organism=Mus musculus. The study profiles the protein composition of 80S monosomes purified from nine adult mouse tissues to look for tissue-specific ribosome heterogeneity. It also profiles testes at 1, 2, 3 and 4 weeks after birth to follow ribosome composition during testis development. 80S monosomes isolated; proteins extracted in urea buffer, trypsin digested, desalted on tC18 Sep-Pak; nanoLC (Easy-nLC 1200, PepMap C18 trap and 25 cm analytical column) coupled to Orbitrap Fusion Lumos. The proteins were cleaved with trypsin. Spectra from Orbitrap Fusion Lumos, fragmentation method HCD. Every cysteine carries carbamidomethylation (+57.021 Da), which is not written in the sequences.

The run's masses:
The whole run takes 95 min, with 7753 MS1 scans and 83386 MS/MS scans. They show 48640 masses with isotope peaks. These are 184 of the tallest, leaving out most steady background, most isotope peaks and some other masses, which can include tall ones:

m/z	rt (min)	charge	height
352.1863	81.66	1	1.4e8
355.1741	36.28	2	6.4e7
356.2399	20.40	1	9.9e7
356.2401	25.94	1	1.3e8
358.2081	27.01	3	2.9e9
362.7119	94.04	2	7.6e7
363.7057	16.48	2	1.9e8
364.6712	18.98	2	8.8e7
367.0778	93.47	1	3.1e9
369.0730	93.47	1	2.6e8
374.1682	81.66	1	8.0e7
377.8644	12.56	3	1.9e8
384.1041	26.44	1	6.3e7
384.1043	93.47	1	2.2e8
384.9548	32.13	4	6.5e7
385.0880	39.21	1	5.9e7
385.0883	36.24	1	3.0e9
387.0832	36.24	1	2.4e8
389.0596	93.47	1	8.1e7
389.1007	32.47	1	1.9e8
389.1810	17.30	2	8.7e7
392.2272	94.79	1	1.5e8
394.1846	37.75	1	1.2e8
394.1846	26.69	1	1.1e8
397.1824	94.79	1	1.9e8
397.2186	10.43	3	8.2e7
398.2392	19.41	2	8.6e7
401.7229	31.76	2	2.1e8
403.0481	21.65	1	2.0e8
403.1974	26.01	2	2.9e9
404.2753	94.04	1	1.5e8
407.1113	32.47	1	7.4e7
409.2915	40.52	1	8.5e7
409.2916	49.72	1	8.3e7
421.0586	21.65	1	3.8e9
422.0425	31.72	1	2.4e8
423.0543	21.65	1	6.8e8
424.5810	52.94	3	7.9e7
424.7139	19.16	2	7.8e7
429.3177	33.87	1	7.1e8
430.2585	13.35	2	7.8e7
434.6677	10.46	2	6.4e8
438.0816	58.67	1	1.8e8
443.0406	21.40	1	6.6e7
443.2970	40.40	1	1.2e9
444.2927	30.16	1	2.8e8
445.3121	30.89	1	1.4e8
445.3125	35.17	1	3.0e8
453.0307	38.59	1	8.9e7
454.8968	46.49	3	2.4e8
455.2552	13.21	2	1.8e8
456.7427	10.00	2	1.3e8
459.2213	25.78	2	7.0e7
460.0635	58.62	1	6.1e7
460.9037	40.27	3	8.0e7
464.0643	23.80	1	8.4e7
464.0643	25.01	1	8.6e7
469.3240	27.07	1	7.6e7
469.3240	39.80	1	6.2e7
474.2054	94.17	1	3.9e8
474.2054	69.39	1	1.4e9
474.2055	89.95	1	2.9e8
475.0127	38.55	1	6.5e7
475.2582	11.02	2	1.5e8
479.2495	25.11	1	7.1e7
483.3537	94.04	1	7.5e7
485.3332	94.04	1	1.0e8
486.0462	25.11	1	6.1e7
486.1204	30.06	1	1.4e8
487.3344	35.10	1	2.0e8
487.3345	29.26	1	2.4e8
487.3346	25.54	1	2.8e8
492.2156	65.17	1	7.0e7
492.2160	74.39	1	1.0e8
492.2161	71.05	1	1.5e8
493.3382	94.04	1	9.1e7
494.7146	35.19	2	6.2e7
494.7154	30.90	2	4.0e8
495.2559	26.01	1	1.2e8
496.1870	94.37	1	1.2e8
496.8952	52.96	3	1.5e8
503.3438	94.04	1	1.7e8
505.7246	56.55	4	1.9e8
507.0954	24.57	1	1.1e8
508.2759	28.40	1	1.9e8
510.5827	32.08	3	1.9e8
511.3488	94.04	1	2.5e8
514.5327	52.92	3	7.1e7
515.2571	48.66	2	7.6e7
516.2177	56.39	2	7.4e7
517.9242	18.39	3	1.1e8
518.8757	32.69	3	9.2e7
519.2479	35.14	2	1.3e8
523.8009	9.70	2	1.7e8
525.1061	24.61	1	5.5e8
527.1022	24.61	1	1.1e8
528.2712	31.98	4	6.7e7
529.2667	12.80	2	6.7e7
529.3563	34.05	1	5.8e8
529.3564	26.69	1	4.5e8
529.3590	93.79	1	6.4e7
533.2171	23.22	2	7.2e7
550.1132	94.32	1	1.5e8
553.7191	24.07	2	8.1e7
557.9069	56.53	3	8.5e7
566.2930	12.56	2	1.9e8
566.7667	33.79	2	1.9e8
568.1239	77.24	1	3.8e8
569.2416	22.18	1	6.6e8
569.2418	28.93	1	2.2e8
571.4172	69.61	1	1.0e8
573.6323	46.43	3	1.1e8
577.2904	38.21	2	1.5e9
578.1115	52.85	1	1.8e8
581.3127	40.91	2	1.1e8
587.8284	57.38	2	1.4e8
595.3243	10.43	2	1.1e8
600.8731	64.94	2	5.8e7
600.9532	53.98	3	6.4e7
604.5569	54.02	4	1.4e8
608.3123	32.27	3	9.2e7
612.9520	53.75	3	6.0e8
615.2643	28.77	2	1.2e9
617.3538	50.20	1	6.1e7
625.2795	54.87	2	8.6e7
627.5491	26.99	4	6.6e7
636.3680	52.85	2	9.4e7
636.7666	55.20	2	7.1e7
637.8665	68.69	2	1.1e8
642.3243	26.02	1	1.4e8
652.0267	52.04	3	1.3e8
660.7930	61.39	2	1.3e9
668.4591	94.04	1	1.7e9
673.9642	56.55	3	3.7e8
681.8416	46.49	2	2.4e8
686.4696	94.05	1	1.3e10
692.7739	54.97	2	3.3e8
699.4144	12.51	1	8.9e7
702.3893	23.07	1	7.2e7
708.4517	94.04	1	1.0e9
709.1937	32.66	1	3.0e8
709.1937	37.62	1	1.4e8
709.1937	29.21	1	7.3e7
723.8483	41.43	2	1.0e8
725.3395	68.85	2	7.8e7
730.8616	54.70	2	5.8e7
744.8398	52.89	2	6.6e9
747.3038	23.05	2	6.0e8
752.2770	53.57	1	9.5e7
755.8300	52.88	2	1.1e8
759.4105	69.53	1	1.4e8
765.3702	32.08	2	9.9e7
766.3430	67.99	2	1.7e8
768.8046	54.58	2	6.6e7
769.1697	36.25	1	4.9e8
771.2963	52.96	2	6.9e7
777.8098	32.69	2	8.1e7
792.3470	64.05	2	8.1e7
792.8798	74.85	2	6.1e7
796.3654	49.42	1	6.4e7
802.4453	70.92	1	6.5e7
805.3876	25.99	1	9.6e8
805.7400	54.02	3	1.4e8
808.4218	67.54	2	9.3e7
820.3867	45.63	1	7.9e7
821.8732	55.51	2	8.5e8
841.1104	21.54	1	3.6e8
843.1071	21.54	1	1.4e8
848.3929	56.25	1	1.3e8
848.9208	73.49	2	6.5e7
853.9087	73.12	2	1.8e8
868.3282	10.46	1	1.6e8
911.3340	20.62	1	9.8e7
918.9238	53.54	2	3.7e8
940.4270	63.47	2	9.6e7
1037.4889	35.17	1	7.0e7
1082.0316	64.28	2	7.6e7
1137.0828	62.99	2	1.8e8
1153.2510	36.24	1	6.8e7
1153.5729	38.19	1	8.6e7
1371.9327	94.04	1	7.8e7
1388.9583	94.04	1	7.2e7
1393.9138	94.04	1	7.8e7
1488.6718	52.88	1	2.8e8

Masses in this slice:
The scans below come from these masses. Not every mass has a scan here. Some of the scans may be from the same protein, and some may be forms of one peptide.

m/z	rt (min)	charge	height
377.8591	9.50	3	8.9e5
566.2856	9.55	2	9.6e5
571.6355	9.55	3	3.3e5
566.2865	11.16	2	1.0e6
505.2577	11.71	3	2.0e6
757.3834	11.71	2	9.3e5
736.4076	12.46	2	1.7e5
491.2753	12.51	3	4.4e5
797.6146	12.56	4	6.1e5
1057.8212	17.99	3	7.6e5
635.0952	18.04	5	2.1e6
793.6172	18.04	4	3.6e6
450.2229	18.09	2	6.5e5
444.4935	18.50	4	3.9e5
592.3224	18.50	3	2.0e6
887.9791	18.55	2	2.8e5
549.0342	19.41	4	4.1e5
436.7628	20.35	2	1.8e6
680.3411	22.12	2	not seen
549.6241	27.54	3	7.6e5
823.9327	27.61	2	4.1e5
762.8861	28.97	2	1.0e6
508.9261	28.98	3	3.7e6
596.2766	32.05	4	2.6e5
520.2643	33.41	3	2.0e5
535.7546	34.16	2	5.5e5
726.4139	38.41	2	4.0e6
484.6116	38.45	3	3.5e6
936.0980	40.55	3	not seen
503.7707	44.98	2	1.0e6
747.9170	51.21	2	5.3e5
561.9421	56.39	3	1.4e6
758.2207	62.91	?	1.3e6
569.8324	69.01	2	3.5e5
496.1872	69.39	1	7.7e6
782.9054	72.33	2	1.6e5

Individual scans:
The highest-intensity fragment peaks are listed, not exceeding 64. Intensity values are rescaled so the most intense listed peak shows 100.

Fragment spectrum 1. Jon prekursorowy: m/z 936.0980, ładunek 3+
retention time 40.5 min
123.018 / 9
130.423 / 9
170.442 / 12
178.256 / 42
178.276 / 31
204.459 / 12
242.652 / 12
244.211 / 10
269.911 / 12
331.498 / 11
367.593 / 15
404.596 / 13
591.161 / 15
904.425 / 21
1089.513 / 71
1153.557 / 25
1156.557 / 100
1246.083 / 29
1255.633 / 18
Sequence: EGEGGAGAPDSSSFSSKVPEVTESHTTR (uncertain, 60%); or another sequence or form (uncertain, 40%)
Protein: Microtubule-associated protein 1A (Map1a, Q9QYR6), if the peptide is right
Peak assignments: 1089.513 is y20++; 1153.557 is y22++; 1156.557 is y10; 1246.083 is y25++; 1255.633 is y11

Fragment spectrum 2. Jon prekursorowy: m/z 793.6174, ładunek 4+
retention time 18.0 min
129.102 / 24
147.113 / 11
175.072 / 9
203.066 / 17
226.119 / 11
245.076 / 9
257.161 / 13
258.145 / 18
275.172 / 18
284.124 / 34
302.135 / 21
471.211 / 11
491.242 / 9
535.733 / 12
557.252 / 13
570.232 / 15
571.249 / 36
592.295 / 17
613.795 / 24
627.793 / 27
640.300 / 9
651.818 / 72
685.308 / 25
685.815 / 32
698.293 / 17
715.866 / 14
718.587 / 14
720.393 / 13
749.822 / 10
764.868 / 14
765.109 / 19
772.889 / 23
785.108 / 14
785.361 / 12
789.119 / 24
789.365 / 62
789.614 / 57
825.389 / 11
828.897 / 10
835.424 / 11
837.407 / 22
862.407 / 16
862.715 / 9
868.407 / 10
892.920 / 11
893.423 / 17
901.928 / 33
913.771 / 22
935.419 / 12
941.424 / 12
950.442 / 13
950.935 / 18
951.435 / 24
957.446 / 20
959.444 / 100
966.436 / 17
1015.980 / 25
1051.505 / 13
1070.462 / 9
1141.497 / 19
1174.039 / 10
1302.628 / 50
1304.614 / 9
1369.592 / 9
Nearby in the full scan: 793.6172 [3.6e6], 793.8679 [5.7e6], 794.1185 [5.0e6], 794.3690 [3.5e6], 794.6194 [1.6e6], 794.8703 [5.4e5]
Sequence: DSVMHQKDEALDEENKPGGQQDKTSEQK (secure, 99%)
Protein: Microtubule-associated protein 1A (Map1a, Q9QYR6)
Peak assignments: 129.102 is y1-H2O; 147.113 is y1; 175.072 is a2; 203.066 is b2; 245.076 is internal DE; 257.161 is y2-H2O; 258.145 is y2-NH3; 275.172 is y2; 284.124 is b3-H2O; 302.135 is b3; 471.211 is b8++; 491.242 is y4; 535.733 is b9++; 570.232 is b5; 571.249 is b10++; 592.295 is y5; 627.793 is b11++; 651.818 is y12++; 685.308 is b12++; 685.815 is b12++ M+1; 698.293 is b6; 715.866 is y13++; 720.393 is y6; 749.822 is b13++; 772.889 is y14++; 789.119 is parent-H2O++++; 789.365 is parent-NH3++++; 789.614 is parent-NH3++++ M+1; 825.389 is y22+++; 828.897 is y15-NH3++; 835.424 is y7; 837.407 is y15++; 892.920 is y16-H2O++; 893.423 is y16-NH3++; 901.928 is y16++; 913.771 is y24+++; 935.419 is b16++; 941.424 is b8; 950.442 is y17-H2O++; 950.935 is y17-NH3++; 951.435 is y17-NH3++ M+1; 957.446 is y25+++; 959.444 is y17++; 966.436 is b26+++; 1015.980 is y18++; 1051.505 is y19++; 1070.462 is b9; 1141.497 is b10; 1302.628 is y12

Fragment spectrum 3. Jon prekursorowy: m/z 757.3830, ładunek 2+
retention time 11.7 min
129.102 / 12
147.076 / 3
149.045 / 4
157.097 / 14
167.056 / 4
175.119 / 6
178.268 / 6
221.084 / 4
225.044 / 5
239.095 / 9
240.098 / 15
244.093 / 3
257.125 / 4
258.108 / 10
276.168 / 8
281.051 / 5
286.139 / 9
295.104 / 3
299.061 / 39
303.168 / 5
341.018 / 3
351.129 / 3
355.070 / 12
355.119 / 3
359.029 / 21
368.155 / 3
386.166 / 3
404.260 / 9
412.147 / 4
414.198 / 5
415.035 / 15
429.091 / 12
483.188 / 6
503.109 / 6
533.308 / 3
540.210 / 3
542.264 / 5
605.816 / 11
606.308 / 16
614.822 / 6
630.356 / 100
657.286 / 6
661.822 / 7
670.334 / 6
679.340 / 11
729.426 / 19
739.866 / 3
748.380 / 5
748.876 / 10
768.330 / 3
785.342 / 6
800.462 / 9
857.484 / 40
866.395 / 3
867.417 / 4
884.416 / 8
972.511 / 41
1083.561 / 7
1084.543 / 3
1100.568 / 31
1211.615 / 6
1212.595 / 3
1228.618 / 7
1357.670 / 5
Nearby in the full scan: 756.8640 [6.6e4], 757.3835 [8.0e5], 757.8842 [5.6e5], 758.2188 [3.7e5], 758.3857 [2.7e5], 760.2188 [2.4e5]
Sequence: GVEQQDGAVPEKTR (secure, 99%)
Protein: Microtubule-associated protein 1A (Map1a, Q9QYR6)
Peak assignments: 129.102 is a2; 157.097 is b2; 175.119 is y1; 240.098 is internal EQ-H2O; 244.093 is internal QD; 257.125 is internal QQ; 258.108 is internal EQ; 276.168 is y2; 286.139 is b3; 368.155 is internal EQQ-H2O; 386.166 is internal EQQ; 404.260 is y3; 414.198 is b4; 533.308 is y4; 542.264 is b5; 605.816 is y11-H2O++; 606.308 is y11-NH3++; 614.822 is y11++; 630.356 is y5; 657.286 is b6; 661.822 is b13-NH3++; 670.334 is b13++; 679.340 is y12++; 729.426 is y6; 748.380 is parent-H2O++; 748.876 is parent-NH3++; 785.342 is b8; 800.462 is y7; 857.484 is y8; 866.395 is b9-H2O; 884.416 is b9; 972.511 is y9; 1100.568 is y10; 1211.615 is y11-NH3; 1228.618 is y11; 1357.670 is y12

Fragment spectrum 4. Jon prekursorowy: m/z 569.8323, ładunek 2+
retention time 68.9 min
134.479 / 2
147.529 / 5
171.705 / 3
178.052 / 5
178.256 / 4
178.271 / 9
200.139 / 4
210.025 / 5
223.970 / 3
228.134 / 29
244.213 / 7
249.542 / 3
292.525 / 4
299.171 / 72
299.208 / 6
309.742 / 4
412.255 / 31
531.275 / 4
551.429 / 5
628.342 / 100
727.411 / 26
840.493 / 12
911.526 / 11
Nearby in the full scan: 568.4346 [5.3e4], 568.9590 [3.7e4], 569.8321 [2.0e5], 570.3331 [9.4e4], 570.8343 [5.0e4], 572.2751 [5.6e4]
Sequence: (carb)-ALALVPGTPTR (uncertain, 40%); or another sequence or form (uncertain, 60%)
Protein: Microtubule-associated protein 1A (Map1a, Q9QYR6), if the peptide is right
Peak assignments: 200.139 is a2; 228.134 is b2; 299.171 is b3; 412.255 is b4; 628.342 is y6; 727.411 is y7; 840.493 is y8; 911.526 is y9

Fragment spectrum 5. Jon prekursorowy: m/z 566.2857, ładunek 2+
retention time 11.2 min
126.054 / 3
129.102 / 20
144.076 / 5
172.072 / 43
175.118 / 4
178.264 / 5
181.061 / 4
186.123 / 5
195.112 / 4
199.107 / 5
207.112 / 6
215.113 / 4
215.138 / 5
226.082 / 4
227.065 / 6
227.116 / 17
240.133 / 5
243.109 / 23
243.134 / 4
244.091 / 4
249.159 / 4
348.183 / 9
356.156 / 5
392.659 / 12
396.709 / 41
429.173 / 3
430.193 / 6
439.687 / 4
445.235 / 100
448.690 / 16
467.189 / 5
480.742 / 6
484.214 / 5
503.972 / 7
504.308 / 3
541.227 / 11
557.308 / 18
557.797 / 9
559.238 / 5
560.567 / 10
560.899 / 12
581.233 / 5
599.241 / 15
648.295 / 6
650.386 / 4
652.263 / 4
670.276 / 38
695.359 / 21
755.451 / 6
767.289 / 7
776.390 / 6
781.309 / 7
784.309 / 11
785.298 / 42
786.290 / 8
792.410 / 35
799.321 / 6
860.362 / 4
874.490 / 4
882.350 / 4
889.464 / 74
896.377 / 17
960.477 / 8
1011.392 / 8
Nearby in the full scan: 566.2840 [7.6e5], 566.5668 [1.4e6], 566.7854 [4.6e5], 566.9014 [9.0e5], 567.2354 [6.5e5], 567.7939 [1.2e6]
Sequence: (carb)-GAAPPPAASGHR (outside chance, 30%); or another sequence or form (favoured, 70%)
Protein: Microtubule-associated protein 1A (Map1a, Q9QYR6), if the peptide is right
Peak assignments: 144.076 is a2; 172.072 is b2; 175.118 is y1; 195.112 is internal PP; 215.113 is a3; 240.133 is internal AAP; 243.109 is b3; 348.183 is y7++; 396.709 is y8++; 445.235 is y9++; 695.359 is y7; 792.410 is y8; 889.464 is y9

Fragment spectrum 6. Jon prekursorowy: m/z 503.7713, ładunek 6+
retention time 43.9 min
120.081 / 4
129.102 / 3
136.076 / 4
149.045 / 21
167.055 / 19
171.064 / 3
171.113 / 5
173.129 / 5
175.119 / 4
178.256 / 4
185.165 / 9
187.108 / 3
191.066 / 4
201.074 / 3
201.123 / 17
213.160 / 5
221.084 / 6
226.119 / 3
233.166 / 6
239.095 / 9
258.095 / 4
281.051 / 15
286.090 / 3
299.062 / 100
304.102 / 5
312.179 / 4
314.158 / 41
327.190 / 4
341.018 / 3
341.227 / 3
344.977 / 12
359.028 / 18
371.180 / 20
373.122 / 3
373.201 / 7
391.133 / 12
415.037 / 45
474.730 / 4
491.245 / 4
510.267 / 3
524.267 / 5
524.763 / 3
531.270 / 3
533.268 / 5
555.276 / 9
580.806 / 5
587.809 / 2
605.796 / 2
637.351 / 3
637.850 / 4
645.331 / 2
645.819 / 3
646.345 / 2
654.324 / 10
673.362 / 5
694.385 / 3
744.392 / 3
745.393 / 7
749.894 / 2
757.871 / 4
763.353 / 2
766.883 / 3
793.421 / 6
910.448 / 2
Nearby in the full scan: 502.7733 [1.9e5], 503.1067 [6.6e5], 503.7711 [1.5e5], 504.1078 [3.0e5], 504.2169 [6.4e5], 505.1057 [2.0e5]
Sequence: VLVLEDRAPEHIIPQPTQTDRAPEHR (probable, 90%)
Protein: Microtubule-associated protein 1A (Map1a, Q9QYR6)
Peak assignments: 175.119 is y1; 185.165 is a2; 213.160 is b2; 312.179 is y2; 491.245 is y8++; 555.276 is y9++; 605.796 is y10++; 645.819 is y11-NH3++; 654.324 is y11++; 757.871 is y13-H2O++; 766.883 is y13++

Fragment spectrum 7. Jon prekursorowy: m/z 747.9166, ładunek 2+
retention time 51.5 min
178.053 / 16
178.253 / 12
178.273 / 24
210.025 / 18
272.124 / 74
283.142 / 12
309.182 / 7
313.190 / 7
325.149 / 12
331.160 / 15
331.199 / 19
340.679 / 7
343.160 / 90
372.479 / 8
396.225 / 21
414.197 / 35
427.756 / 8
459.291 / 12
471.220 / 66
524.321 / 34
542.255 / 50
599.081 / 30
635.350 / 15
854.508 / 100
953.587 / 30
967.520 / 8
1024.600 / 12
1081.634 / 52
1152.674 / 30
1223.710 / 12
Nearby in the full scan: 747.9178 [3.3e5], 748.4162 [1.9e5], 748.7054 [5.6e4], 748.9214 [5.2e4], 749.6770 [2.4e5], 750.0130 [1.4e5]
Sequence: (carb)-DLAAGAVPANLKPSK (probable, 90%)
Protein: Microtubule-associated protein 1A (Map1a, Q9QYR6)
Peak assignments: 272.124 is b2; 283.142 is internal PAN; 313.190 is y3-H2O; 325.149 is b3-H2O; 331.199 is y3; 343.160 is b3; 396.225 is internal PANL; 414.197 is b4; 427.756 is y8++; 459.291 is y4; 471.220 is b5; 524.321 is internal PANLK; 542.255 is b6; 854.508 is y8; 1081.634 is y11; 1152.674 is y12; 1223.710 is y13

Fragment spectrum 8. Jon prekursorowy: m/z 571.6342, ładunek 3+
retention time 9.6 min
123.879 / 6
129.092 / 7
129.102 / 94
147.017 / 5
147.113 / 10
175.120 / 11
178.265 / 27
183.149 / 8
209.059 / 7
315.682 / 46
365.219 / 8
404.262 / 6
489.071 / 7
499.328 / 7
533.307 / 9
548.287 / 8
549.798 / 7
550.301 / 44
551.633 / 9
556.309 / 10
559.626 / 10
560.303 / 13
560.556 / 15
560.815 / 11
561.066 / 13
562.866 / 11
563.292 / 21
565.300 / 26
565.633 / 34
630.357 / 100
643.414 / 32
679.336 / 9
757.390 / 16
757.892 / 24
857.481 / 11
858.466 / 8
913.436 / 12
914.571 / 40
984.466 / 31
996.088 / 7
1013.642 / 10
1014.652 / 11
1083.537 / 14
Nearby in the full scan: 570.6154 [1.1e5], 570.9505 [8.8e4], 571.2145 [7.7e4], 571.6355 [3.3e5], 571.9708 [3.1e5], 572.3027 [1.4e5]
Compared with scan 3, the neutral mass is about 199.13 Da heavier. Shared peaks include that scan's y1, y3, y4, y5, y8 and y12++. Shifted by that mass: scan 3's b8 to 984.466 (b10 here), b9 to 1083.537 (b11 here).
Sequence: AKGVEQQDGAVPEKTR (secure, 99%)
Protein: Microtubule-associated protein 1A (Map1a, Q9QYR6)
Peak assignments: 175.120 is y1; 315.682 is y5++; 365.219 is y6++; 404.262 is y3; 533.307 is y4; 565.633 is parent-H2O+++; 630.357 is y5; 679.336 is y12++; 757.390 is y14++; 757.892 is y14++ M+1; 857.481 is y8; 913.436 is b9; 984.466 is b10; 1083.537 is b11

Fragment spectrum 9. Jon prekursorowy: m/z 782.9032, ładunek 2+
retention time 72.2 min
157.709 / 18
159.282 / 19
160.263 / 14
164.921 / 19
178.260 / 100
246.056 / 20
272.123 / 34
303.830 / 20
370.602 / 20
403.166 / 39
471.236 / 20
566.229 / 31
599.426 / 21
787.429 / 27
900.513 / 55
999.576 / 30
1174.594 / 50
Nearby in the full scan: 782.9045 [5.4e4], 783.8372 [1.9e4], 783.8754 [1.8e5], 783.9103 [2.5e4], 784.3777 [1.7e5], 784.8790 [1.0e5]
Sequence: (carb)-LDMYVLNPVKDSK (uncertain, 40%); or another sequence or form (uncertain, 60%)
Protein: Microtubule-associated protein 1A (Map1a, Q9QYR6), if the peptide is right
Peak assignments: 272.123 is b2; 403.166 is b3; 566.229 is b4; 787.429 is y7; 900.513 is y8; 999.576 is y9

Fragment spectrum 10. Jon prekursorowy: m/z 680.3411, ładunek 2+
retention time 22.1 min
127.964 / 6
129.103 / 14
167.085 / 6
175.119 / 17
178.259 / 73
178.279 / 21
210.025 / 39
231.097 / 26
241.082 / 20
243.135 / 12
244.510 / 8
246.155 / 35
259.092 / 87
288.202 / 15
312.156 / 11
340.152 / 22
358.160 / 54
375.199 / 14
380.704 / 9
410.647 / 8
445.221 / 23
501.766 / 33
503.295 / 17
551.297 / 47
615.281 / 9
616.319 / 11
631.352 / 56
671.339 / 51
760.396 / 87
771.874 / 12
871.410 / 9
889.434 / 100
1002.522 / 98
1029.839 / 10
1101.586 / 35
Sequence: EEVLEEGAKEAR (secure, 99%)
Protein: Microtubule-associated protein 1A (Map1a, Q9QYR6)
Peak assignments: 175.119 is y1; 231.097 is a2; 241.082 is b2-H2O; 243.135 is internal LE; 246.155 is y2; 259.092 is b2; 340.152 is b3-H2O; 358.160 is b3; 375.199 is y3; 380.704 is y7++; 445.221 is y8++; 501.766 is y9++; 503.295 is y4; 551.297 is y10++; 631.352 is y6; 671.339 is parent-H2O++; 760.396 is y7; 889.434 is y8; 1002.522 is y9; 1101.586 is y10

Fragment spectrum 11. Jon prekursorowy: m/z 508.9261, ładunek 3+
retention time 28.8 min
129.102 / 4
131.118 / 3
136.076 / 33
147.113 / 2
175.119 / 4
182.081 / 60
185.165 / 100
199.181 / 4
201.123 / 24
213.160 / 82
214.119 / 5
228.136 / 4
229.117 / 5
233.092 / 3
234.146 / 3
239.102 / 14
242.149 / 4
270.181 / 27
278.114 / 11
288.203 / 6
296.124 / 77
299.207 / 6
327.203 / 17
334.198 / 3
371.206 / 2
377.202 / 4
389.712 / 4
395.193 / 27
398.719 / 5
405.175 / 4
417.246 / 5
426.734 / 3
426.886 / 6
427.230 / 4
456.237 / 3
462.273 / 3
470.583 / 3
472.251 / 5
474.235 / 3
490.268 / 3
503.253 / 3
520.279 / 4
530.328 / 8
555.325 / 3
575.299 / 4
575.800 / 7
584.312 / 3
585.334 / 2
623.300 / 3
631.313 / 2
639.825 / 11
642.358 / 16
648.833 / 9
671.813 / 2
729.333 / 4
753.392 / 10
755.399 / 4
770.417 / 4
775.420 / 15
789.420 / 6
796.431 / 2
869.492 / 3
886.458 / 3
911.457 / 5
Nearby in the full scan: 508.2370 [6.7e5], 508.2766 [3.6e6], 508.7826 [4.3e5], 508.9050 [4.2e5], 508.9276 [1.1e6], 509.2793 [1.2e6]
Sequence: DLEQKDEHLELR (secure, 99%)
Protein: Microtubule-associated protein 1A (Map1a, Q9QYR6)
Peak assignments: 175.119 is y1; 201.123 is a2; 229.117 is b2; 288.203 is y2; 334.198 is y5++; 389.712 is y6-H2O++; 398.719 is y6++; 417.246 is y3; 456.237 is y7++; 470.583 is y11+++; 503.253 is parent-NH3+++; 520.279 is y8++; 530.328 is y4; 575.299 is y9-H2O++; 575.800 is y9-NH3++; 584.312 is y9++; 639.825 is y10-H2O++; 648.833 is y10++; 729.333 is b6; 796.431 is y6; 911.457 is y7

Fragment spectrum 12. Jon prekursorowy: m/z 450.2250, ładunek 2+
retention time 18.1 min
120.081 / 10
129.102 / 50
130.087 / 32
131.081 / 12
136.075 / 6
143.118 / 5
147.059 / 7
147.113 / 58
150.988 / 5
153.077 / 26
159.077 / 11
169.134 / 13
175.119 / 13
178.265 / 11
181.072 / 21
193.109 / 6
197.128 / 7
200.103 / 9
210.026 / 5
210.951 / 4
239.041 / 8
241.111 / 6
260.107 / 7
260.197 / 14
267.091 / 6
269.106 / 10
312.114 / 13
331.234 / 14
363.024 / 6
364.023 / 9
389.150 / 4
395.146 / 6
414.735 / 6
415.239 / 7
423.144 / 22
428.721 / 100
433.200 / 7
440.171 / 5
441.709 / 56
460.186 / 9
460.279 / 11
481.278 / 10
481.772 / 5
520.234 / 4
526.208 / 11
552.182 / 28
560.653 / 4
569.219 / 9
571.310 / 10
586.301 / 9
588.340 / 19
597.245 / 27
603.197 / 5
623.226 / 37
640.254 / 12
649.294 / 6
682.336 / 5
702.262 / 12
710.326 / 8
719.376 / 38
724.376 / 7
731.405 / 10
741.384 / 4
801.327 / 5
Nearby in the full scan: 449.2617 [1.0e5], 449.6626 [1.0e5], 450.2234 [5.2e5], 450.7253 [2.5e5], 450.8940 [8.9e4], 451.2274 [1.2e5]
Sequence: (carb)-HMQEALK (probable, 90%)
Protein: Microtubule-associated protein 1A (Map1a, Q9QYR6)
Peak assignments: 129.102 is y1-H2O; 130.087 is y1-NH3; 147.113 is y1; 153.077 is a1; 181.072 is b1; 260.107 is internal MQ; 260.197 is y2; 312.114 is b2; 331.234 is y3; 389.150 is internal MQE; 423.144 is b3-NH3; 440.171 is b3; 441.709 is parent-NH3++; 460.186 is internal MQEA; 460.279 is y4; 552.182 is b4-NH3; 569.219 is b4; 571.310 is y5-NH3; 588.340 is y5; 623.226 is b5-NH3; 640.254 is b5; 719.376 is y6

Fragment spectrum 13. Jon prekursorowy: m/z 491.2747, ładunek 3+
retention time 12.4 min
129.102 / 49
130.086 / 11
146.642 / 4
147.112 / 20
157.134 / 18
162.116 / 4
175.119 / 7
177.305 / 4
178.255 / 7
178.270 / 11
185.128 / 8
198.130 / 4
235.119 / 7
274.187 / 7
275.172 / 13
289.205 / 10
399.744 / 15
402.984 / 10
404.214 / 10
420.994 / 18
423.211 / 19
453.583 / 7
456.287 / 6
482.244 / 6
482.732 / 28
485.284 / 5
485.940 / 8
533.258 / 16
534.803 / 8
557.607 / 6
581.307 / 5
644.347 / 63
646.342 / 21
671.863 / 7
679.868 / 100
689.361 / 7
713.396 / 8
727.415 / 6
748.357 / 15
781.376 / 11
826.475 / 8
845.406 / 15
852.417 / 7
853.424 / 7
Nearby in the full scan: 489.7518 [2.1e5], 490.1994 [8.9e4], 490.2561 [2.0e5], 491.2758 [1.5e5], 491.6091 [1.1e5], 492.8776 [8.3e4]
Sequence: LAKREEVLEEGAK (secure, 99%)
Protein: Microtubule-associated protein 1A (Map1a, Q9QYR6)
Peak assignments: 129.102 is y1-H2O; 130.086 is y1-NH3; 147.112 is y1; 157.134 is a2; 185.128 is b2; 275.172 is y3; 404.214 is y4; 453.583 is y12+++; 485.284 is internal AKRE; 533.258 is y5; 534.803 is b9++; 644.347 is y11++; 646.342 is y6; 679.868 is y12++; 727.415 is b6; 826.475 is b7

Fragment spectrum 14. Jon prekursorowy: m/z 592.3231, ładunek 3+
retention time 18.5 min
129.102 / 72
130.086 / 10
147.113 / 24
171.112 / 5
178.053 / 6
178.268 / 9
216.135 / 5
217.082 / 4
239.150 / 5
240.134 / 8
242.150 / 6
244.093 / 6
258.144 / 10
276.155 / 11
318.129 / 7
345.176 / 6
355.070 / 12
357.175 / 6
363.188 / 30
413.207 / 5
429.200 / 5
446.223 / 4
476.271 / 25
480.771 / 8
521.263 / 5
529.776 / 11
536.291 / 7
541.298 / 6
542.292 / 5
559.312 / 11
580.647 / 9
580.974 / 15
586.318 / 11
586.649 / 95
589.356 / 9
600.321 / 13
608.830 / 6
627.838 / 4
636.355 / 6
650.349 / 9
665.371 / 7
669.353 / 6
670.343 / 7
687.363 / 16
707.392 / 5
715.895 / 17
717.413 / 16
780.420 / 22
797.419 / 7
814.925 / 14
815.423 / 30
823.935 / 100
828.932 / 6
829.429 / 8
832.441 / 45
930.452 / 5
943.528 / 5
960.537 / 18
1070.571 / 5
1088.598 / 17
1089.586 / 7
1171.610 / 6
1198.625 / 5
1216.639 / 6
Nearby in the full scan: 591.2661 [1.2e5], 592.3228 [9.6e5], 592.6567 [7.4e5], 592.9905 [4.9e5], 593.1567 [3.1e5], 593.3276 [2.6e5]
Sequence: KSETLQQKDQILSEK (secure, 99%)
Protein: Microtubule-associated protein 1A (Map1a, Q9QYR6)
Peak assignments: 129.102 is y1-H2O; 130.086 is y1-NH3; 147.113 is y1; 216.135 is b2; 217.082 is internal SE; 242.150 is internal LQ; 244.093 is internal DQ; 258.144 is y2-H2O; 276.155 is y2; 318.129 is internal SET; 345.176 is b3; 357.175 is internal DQI; 363.188 is y3; 429.200 is b4-NH3; 446.223 is b4; 476.271 is y4; 480.771 is y8++; 521.263 is b9-NH3++; 529.776 is b9++; 536.291 is y9-NH3++; 541.298 is b5-H2O; 559.312 is b5; 586.318 is parent-H2O+++; 586.649 is parent-NH3+++; 589.356 is y5; 600.321 is y10-NH3++; 608.830 is y10++; 650.349 is b11++; 665.371 is y11++; 669.353 is b6-H2O; 670.343 is b6-NH3; 687.363 is b6; 707.392 is y12-NH3++; 715.895 is y12++; 717.413 is y6; 780.420 is y13++; 797.419 is b7-H2O; 814.925 is b14++; 815.423 is b7; 823.935 is y14++; 832.441 is y7; 943.528 is b8; 960.537 is y8; 1070.571 is y9-H2O; 1088.598 is y9; 1198.625 is y10-H2O; 1216.639 is y10

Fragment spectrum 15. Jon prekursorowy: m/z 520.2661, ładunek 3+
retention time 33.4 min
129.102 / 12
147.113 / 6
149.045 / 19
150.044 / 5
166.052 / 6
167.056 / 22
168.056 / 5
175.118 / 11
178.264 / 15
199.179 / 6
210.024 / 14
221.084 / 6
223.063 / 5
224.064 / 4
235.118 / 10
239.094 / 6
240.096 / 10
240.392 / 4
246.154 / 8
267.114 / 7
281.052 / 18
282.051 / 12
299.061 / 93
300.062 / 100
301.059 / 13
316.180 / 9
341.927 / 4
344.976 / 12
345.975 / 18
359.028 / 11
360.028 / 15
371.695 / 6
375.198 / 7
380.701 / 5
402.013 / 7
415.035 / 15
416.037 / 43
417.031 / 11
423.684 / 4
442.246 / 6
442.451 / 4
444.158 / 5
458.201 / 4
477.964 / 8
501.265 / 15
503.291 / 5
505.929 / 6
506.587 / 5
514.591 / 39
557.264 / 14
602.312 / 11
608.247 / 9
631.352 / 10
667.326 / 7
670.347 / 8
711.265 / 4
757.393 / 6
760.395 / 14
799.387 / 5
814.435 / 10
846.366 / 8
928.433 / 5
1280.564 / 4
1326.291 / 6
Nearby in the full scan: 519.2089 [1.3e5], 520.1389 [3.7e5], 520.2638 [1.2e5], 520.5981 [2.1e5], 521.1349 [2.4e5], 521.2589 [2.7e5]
Sequence: (carb)-REEVLEEGAKEAR (uncertain, 40%); or another sequence or form (uncertain, 60%)
Protein: Microtubule-associated protein 1A (Map1a, Q9QYR6), if the peptide is right
Peak assignments: 175.118 is y1; 246.154 is y2; 316.180 is y6++; 371.695 is y7-H2O++; 375.198 is y3; 380.701 is y7++; 458.201 is b3; 503.291 is y4; 514.591 is parent-NH3+++; 557.264 is b4; 631.352 is y6; 670.347 is b5; 760.395 is y7; 799.387 is b6; 928.433 is b7

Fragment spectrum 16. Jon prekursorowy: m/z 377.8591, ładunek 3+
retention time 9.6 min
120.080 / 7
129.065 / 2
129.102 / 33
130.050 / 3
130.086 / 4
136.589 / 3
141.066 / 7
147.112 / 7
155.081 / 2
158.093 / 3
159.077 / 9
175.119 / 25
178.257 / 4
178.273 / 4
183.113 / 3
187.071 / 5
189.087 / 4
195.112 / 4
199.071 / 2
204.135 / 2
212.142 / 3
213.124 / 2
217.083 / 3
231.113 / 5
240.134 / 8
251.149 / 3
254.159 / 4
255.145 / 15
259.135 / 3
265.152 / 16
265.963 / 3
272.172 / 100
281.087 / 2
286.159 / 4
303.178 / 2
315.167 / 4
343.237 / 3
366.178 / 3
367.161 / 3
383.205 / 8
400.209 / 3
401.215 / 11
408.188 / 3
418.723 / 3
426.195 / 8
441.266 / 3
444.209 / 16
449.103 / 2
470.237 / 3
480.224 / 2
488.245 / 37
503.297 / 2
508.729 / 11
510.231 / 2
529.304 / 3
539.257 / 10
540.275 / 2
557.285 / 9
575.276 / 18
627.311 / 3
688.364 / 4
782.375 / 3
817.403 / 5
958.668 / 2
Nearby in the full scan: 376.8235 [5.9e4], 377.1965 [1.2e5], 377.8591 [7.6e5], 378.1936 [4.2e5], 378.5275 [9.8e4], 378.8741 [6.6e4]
Sequence: GEKELSSEPR (secure, 99%)
Protein: Microtubule-associated protein 1A (Map1a, Q9QYR6)
Peak assignments: 136.589 is y2++; 158.093 is y1-NH3; 159.077 is a2; 175.119 is y1; 187.071 is b2; 189.087 is internal SE-CO; 199.071 is internal SE-H2O; 217.083 is internal SE; 254.159 is y2-H2O; 255.145 is y2-NH3; 272.172 is y2; 315.167 is b3; 366.178 is b7++; 383.205 is y3-H2O; 401.215 is y3; 426.195 is b4-H2O; 444.209 is b4; 470.237 is y4-H2O; 488.245 is y4; 575.276 is y5; 688.364 is y6; 817.403 is y7

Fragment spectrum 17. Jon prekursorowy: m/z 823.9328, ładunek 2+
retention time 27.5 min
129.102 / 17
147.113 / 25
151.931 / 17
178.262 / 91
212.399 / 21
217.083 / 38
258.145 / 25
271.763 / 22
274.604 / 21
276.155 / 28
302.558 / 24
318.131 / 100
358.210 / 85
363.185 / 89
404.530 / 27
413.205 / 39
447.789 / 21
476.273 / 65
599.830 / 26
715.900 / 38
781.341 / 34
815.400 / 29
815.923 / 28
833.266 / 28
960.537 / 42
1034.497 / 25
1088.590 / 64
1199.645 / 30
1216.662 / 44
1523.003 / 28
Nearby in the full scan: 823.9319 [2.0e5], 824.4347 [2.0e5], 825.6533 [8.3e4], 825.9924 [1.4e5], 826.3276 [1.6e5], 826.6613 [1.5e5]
Against scan 14, the neutral mass is about 128.10 Da lighter. Shared peaks include that scan's y1, y2, y3, y4, y8, y9, y10 and y12++. Shifted by that mass: that scan's b3 to 217.083 (b2 here), b4 to 318.131 (b3 here).
Sequence: SETLQQKDQILSEK (secure, 99%)
Protein: Microtubule-associated protein 1A (Map1a, Q9QYR6)
Peak assignments: 129.102 is y1-H2O; 147.113 is y1; 217.083 is b2; 258.145 is y2-H2O; 276.155 is y2; 318.131 is b3; 363.185 is y3; 413.205 is b4-H2O; 476.273 is y4; 599.830 is y10-H2O++; 715.900 is y12++; 815.400 is y7-NH3; 960.537 is y8; 1088.590 is y9; 1199.645 is y10-NH3; 1216.662 is y10

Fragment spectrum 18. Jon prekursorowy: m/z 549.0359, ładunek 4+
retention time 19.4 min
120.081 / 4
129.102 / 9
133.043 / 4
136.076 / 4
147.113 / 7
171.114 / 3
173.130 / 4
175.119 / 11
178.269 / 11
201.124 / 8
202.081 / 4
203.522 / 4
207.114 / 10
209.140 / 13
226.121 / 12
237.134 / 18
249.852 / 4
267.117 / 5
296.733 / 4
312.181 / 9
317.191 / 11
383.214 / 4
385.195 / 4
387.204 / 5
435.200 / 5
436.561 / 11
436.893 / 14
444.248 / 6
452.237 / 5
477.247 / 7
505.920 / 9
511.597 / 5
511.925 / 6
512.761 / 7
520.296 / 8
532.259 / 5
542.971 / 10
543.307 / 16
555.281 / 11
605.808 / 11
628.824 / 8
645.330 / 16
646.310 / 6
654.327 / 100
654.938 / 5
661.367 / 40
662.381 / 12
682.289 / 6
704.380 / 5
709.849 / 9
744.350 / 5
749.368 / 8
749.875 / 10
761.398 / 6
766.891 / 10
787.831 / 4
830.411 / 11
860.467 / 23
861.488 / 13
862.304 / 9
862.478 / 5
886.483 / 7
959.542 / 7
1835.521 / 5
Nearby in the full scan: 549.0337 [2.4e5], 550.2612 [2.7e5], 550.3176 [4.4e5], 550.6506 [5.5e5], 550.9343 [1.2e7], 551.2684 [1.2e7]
Against scan 6, this peptide measures about 824.47 Da lighter. Recurring here: scan 6's y1, y2, y9++, y10++, y11++ and y13++.
Sequence: APEHIIPQPTQTDRAPEHR (probable, 90%)
Protein: Microtubule-associated protein 1A (Map1a, Q9QYR6)
Peak assignments: 175.119 is y1; 312.181 is y2; 383.214 is y6++; 435.200 is b4; 436.561 is y11+++; 436.893 is y11+++ M+1; 477.247 is internal PEHI; 511.597 is y13+++; 555.281 is y9++; 605.808 is y10++; 645.330 is y11-H2O++; 654.327 is y11++; 661.367 is b6; 709.849 is y12-NH3++; 766.891 is y13++; 886.483 is b8

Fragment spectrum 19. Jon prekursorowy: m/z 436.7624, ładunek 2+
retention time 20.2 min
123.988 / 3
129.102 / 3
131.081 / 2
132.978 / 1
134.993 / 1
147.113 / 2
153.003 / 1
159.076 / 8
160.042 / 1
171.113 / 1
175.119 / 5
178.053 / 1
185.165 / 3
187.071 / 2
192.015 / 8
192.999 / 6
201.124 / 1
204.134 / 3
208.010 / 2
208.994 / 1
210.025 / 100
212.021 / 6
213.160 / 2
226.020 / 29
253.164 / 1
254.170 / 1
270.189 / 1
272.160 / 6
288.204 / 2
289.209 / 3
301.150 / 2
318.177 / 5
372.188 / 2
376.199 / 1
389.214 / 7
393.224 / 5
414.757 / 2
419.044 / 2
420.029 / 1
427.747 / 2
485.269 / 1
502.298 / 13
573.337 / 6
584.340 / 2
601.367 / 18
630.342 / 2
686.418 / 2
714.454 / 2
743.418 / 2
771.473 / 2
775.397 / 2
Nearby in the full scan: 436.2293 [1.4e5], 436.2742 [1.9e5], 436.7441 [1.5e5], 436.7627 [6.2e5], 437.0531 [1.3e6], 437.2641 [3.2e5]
Sequence: TGIVLANGK (secure, 99%)
Protein: Microtubule-associated protein 1A (Map1a, Q9QYR6)
Peak assignments: 129.102 is y1-H2O; 131.081 is a2; 147.113 is y1; 159.076 is b2; 204.134 is y2; 272.160 is b3; 301.150 is y3-NH3; 318.177 is y3; 372.188 is y4-NH3; 389.214 is y4; 485.269 is y5-NH3; 502.298 is y5; 584.340 is y6-NH3; 601.367 is y6; 714.454 is y7; 771.473 is y8

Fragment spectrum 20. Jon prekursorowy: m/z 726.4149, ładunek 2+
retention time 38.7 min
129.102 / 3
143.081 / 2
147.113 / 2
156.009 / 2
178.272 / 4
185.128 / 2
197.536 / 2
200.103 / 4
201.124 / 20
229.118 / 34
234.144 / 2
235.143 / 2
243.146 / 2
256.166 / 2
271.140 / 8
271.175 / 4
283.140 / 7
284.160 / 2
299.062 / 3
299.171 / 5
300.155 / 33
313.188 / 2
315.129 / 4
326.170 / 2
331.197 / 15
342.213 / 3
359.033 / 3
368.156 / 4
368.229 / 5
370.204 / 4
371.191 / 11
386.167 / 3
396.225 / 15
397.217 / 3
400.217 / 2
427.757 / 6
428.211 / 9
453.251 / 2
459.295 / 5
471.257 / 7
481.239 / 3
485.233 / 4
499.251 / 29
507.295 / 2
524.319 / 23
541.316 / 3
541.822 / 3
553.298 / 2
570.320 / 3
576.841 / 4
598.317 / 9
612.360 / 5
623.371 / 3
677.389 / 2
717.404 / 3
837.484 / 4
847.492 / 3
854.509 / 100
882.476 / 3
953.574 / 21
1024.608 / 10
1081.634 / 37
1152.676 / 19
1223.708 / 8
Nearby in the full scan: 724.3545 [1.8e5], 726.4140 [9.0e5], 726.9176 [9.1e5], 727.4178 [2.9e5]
Compared with scan 7, the neutral mass is about 43.00 Da lighter. Recurring here: scan 7's y3, y4, y8, y8++, y11, y12 and y13. Moved by the same mass: that scan's b2 to 229.118, b3 to 300.155, b4 to 371.191, b5 to 428.211, b6 to 499.251.
Sequence: DLAAGAVPANLKPSK (secure, 99%)
Protein: Microtubule-associated protein 1A (Map1a, Q9QYR6)
Peak assignments: 129.102 is y1-H2O; 143.081 is internal AA; 147.113 is y1; 185.128 is internal LA; 200.103 is internal AAG; 201.124 is a2; 229.118 is b2; 234.144 is y2; 256.166 is internal LAA; 271.140 is internal AAGA; 283.140 is internal PAN; 299.171 is internal ANL; 300.155 is b3; 313.188 is y3-H2O; 331.197 is y3; 371.191 is b4; 396.225 is internal PANL; 400.217 is a5; 427.757 is y8++; 428.211 is b5; 459.295 is y4; 471.257 is a6; 481.239 is b6-H2O; 499.251 is b6; 524.319 is internal PANLK; 541.316 is y11++; 541.822 is y11++ M+1; 570.320 is a7; 576.841 is y12++; 598.317 is b7; 612.360 is y13++; 717.404 is parent-H2O++; 837.484 is y8-NH3; 854.509 is y8; 953.574 is y9; 1024.608 is y10; 1081.634 is y11; 1152.676 is y12; 1223.708 is y13

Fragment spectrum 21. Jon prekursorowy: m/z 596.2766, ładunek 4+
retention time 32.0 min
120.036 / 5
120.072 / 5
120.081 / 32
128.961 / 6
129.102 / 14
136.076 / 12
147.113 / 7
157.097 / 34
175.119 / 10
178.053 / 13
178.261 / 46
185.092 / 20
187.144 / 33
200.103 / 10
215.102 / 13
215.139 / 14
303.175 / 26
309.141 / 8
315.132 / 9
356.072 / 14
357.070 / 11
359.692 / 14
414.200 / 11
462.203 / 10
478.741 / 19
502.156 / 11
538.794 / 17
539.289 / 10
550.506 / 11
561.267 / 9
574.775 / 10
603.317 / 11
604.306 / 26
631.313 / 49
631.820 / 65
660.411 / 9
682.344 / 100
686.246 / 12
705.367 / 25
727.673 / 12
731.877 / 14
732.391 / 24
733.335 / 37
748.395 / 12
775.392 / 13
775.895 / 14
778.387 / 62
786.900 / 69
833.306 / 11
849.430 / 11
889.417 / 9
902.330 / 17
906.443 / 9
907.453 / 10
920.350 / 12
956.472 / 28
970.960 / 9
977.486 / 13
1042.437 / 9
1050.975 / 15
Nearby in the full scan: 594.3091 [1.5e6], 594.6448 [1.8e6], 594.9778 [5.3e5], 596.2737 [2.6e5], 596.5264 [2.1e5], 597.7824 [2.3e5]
Sequence: SPPCEDFSVTGESEKKGESVGR (secure, 99%)
Protein: Microtubule-associated protein 1A (Map1a, Q9QYR6)
Peak assignments: 120.081 is imm. F; 157.097 is a2; 175.119 is y1; 185.092 is b2; 538.794 is y10++; 603.317 is y11++; 604.306 is y6; 631.820 is y12++; 682.344 is y13++; 686.246 is b6; 731.877 is y14++; 732.391 is y7; 733.335 is y20+++; 775.392 is y15++; 775.895 is y15++ M+1; 833.306 is b7; 902.330 is b8-H2O; 906.443 is y17++; 920.350 is b8; 970.960 is y18++; 1050.975 is y19++

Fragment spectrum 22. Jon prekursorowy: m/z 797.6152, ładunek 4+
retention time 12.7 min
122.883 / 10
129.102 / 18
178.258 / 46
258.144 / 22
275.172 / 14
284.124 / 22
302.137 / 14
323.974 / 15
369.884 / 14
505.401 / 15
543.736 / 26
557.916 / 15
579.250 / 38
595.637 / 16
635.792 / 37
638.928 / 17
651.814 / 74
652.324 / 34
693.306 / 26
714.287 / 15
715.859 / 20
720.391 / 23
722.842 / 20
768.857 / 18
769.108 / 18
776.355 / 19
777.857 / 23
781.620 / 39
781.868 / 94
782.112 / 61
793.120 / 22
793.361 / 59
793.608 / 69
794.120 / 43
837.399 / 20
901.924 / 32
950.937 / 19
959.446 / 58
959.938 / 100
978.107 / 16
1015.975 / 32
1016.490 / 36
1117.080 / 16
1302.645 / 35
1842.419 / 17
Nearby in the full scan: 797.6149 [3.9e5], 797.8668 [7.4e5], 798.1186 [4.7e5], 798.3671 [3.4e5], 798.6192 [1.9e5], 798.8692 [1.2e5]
Against scan 2, the neutral mass is about 15.99 Da heavier. Recurring here: that scan's y6, y12, y12++, y13++, y15++, y16++, y17++ and y18++. Shifted by that mass, divided by the ion's charge: that scan's b6 to 714.287, b9++ to 543.736, b10++ to 579.250, b11++ to 635.792, b12++ to 693.306.
Sequence: DSVM(ox)HQKDEALDEENKPGGQQDKTSEQK (probable, 90%)
Protein: Microtubule-associated protein 1A (Map1a, Q9QYR6)
Peak assignments: 129.102 is y1-H2O; 258.144 is y2-NH3; 275.172 is y2; 284.124 is b3-H2O; 302.137 is b3; 543.736 is b9++; 579.250 is b10++; 635.792 is b11++; 651.814 is y12++; 693.306 is b12++; 714.287 is b6; 715.859 is y13++; 720.391 is y6; 768.857 is y27++++; 769.108 is y27++++ M+1; 781.620 is parent-CH4SO++++; 781.868 is parent-CH4SO++++ M+1; 782.112 is parent-CH4SO++++ M+2; 793.120 is parent-H2O++++; 793.361 is parent-NH3++++; 793.608 is parent-NH3++++ M+1; 837.399 is y15++; 901.924 is y16++; 950.937 is y17-NH3++; 959.446 is y17++; 1015.975 is y18++; 1302.645 is y12

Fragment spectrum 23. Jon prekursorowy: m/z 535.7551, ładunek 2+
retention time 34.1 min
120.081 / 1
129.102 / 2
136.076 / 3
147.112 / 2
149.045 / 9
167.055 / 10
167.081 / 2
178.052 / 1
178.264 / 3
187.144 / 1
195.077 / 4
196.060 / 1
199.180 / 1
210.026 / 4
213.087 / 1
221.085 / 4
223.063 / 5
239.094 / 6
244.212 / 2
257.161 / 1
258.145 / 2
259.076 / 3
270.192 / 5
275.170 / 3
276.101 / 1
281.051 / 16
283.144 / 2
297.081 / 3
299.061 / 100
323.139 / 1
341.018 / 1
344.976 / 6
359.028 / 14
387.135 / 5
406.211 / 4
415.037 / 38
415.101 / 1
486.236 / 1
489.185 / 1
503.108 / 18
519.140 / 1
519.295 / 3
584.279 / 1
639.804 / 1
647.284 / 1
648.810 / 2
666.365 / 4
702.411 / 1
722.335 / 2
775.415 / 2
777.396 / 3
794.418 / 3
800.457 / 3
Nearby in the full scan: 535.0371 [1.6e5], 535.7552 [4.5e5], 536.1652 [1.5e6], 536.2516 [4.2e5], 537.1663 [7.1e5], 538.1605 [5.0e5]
Sequence: EM(ox)QFLMQK (probable, 90%)
Protein: Microtubule-associated protein 1A (Map1a, Q9QYR6)
Peak assignments: 120.081 is imm. F; 129.102 is y1-H2O; 147.112 is y1; 213.087 is b2-CH4SO; 257.161 is y2-H2O; 258.145 is y2-NH3; 259.076 is b2-H2O; 275.170 is y2; 387.135 is b3-H2O; 406.211 is y3; 519.295 is y4; 647.284 is b5-H2O; 666.365 is y5; 777.396 is y6-NH3; 794.418 is y6

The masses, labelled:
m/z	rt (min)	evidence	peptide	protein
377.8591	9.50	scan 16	GEKELSSEPR	Map1a
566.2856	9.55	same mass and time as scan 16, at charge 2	GEKELSSEPR	Map1a
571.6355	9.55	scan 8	AKGVEQQDGAVPEKTR	Map1a
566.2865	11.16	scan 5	(carb)-GAAPPPAASGHR (only a guess)	Map1a, if the peptide is right
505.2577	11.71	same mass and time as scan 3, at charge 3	GVEQQDGAVPEKTR	Map1a
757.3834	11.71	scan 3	GVEQQDGAVPEKTR	Map1a
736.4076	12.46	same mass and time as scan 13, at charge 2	LAKREEVLEEGAK	Map1a
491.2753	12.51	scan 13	LAKREEVLEEGAK	Map1a
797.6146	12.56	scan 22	DSVM(ox)HQKDEALDEENKPGGQQDKTSEQK	Map1a
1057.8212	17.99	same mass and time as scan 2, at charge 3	DSVMHQKDEALDEENKPGGQQDKTSEQK	Map1a
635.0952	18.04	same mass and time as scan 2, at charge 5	DSVMHQKDEALDEENKPGGQQDKTSEQK	Map1a
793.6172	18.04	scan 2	DSVMHQKDEALDEENKPGGQQDKTSEQK	Map1a
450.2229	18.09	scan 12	(carb)-HMQEALK	Map1a
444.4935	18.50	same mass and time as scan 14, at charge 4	KSETLQQKDQILSEK	Map1a
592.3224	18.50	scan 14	KSETLQQKDQILSEK	Map1a
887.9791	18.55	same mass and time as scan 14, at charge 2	KSETLQQKDQILSEK	Map1a
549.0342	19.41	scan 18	APEHIIPQPTQTDRAPEHR	Map1a
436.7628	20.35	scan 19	TGIVLANGK	Map1a
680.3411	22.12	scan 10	EEVLEEGAKEAR	Map1a
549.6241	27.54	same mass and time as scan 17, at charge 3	SETLQQKDQILSEK	Map1a
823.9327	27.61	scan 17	SETLQQKDQILSEK	Map1a
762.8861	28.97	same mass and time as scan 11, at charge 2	DLEQKDEHLELR	Map1a
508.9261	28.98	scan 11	DLEQKDEHLELR	Map1a
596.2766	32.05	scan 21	SPPCEDFSVTGESEKKGESVGR	Map1a
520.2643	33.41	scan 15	(carb)-REEVLEEGAKEAR (only a guess)	Map1a, if the peptide is right
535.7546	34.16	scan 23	EM(ox)QFLMQK	Map1a
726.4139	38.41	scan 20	DLAAGAVPANLKPSK	Map1a
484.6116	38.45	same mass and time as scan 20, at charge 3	DLAAGAVPANLKPSK	Map1a
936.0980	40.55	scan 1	EGEGGAGAPDSSSFSSKVPEVTESHTTR (uncertain)	Map1a, if the peptide is right
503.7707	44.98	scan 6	VLVLEDRAPEHIIPQPTQTDRAPEHR	Map1a
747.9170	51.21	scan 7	(carb)-DLAAGAVPANLKPSK	Map1a
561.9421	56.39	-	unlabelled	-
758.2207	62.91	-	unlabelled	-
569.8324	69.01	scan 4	(carb)-ALALVPGTPTR (only a guess)	Map1a, if the peptide is right
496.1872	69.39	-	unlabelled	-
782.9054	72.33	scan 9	(carb)-LDMYVLNPVKDSK (only a guess)	Map1a, if the peptide is right

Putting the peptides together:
- Scans 2, 3, 6, 7, 8, 10, 11, 12, 13, 14, 16, 17, 18, 19, 20, 21, 22 and 23: 16 peptides of Microtubule-associated protein 1A (Map1a, Q9QYR6). These scans cover residues 211-218, 227-235, 298-312, 334-349, 494-503, 683-689, 908-929, 1348-1362, 1369-1396, 1458-1469, 1479-1504 and 1584-1599 of its 2776 residues. Scans 1, 4, 5, 9 and 15 may belong here too.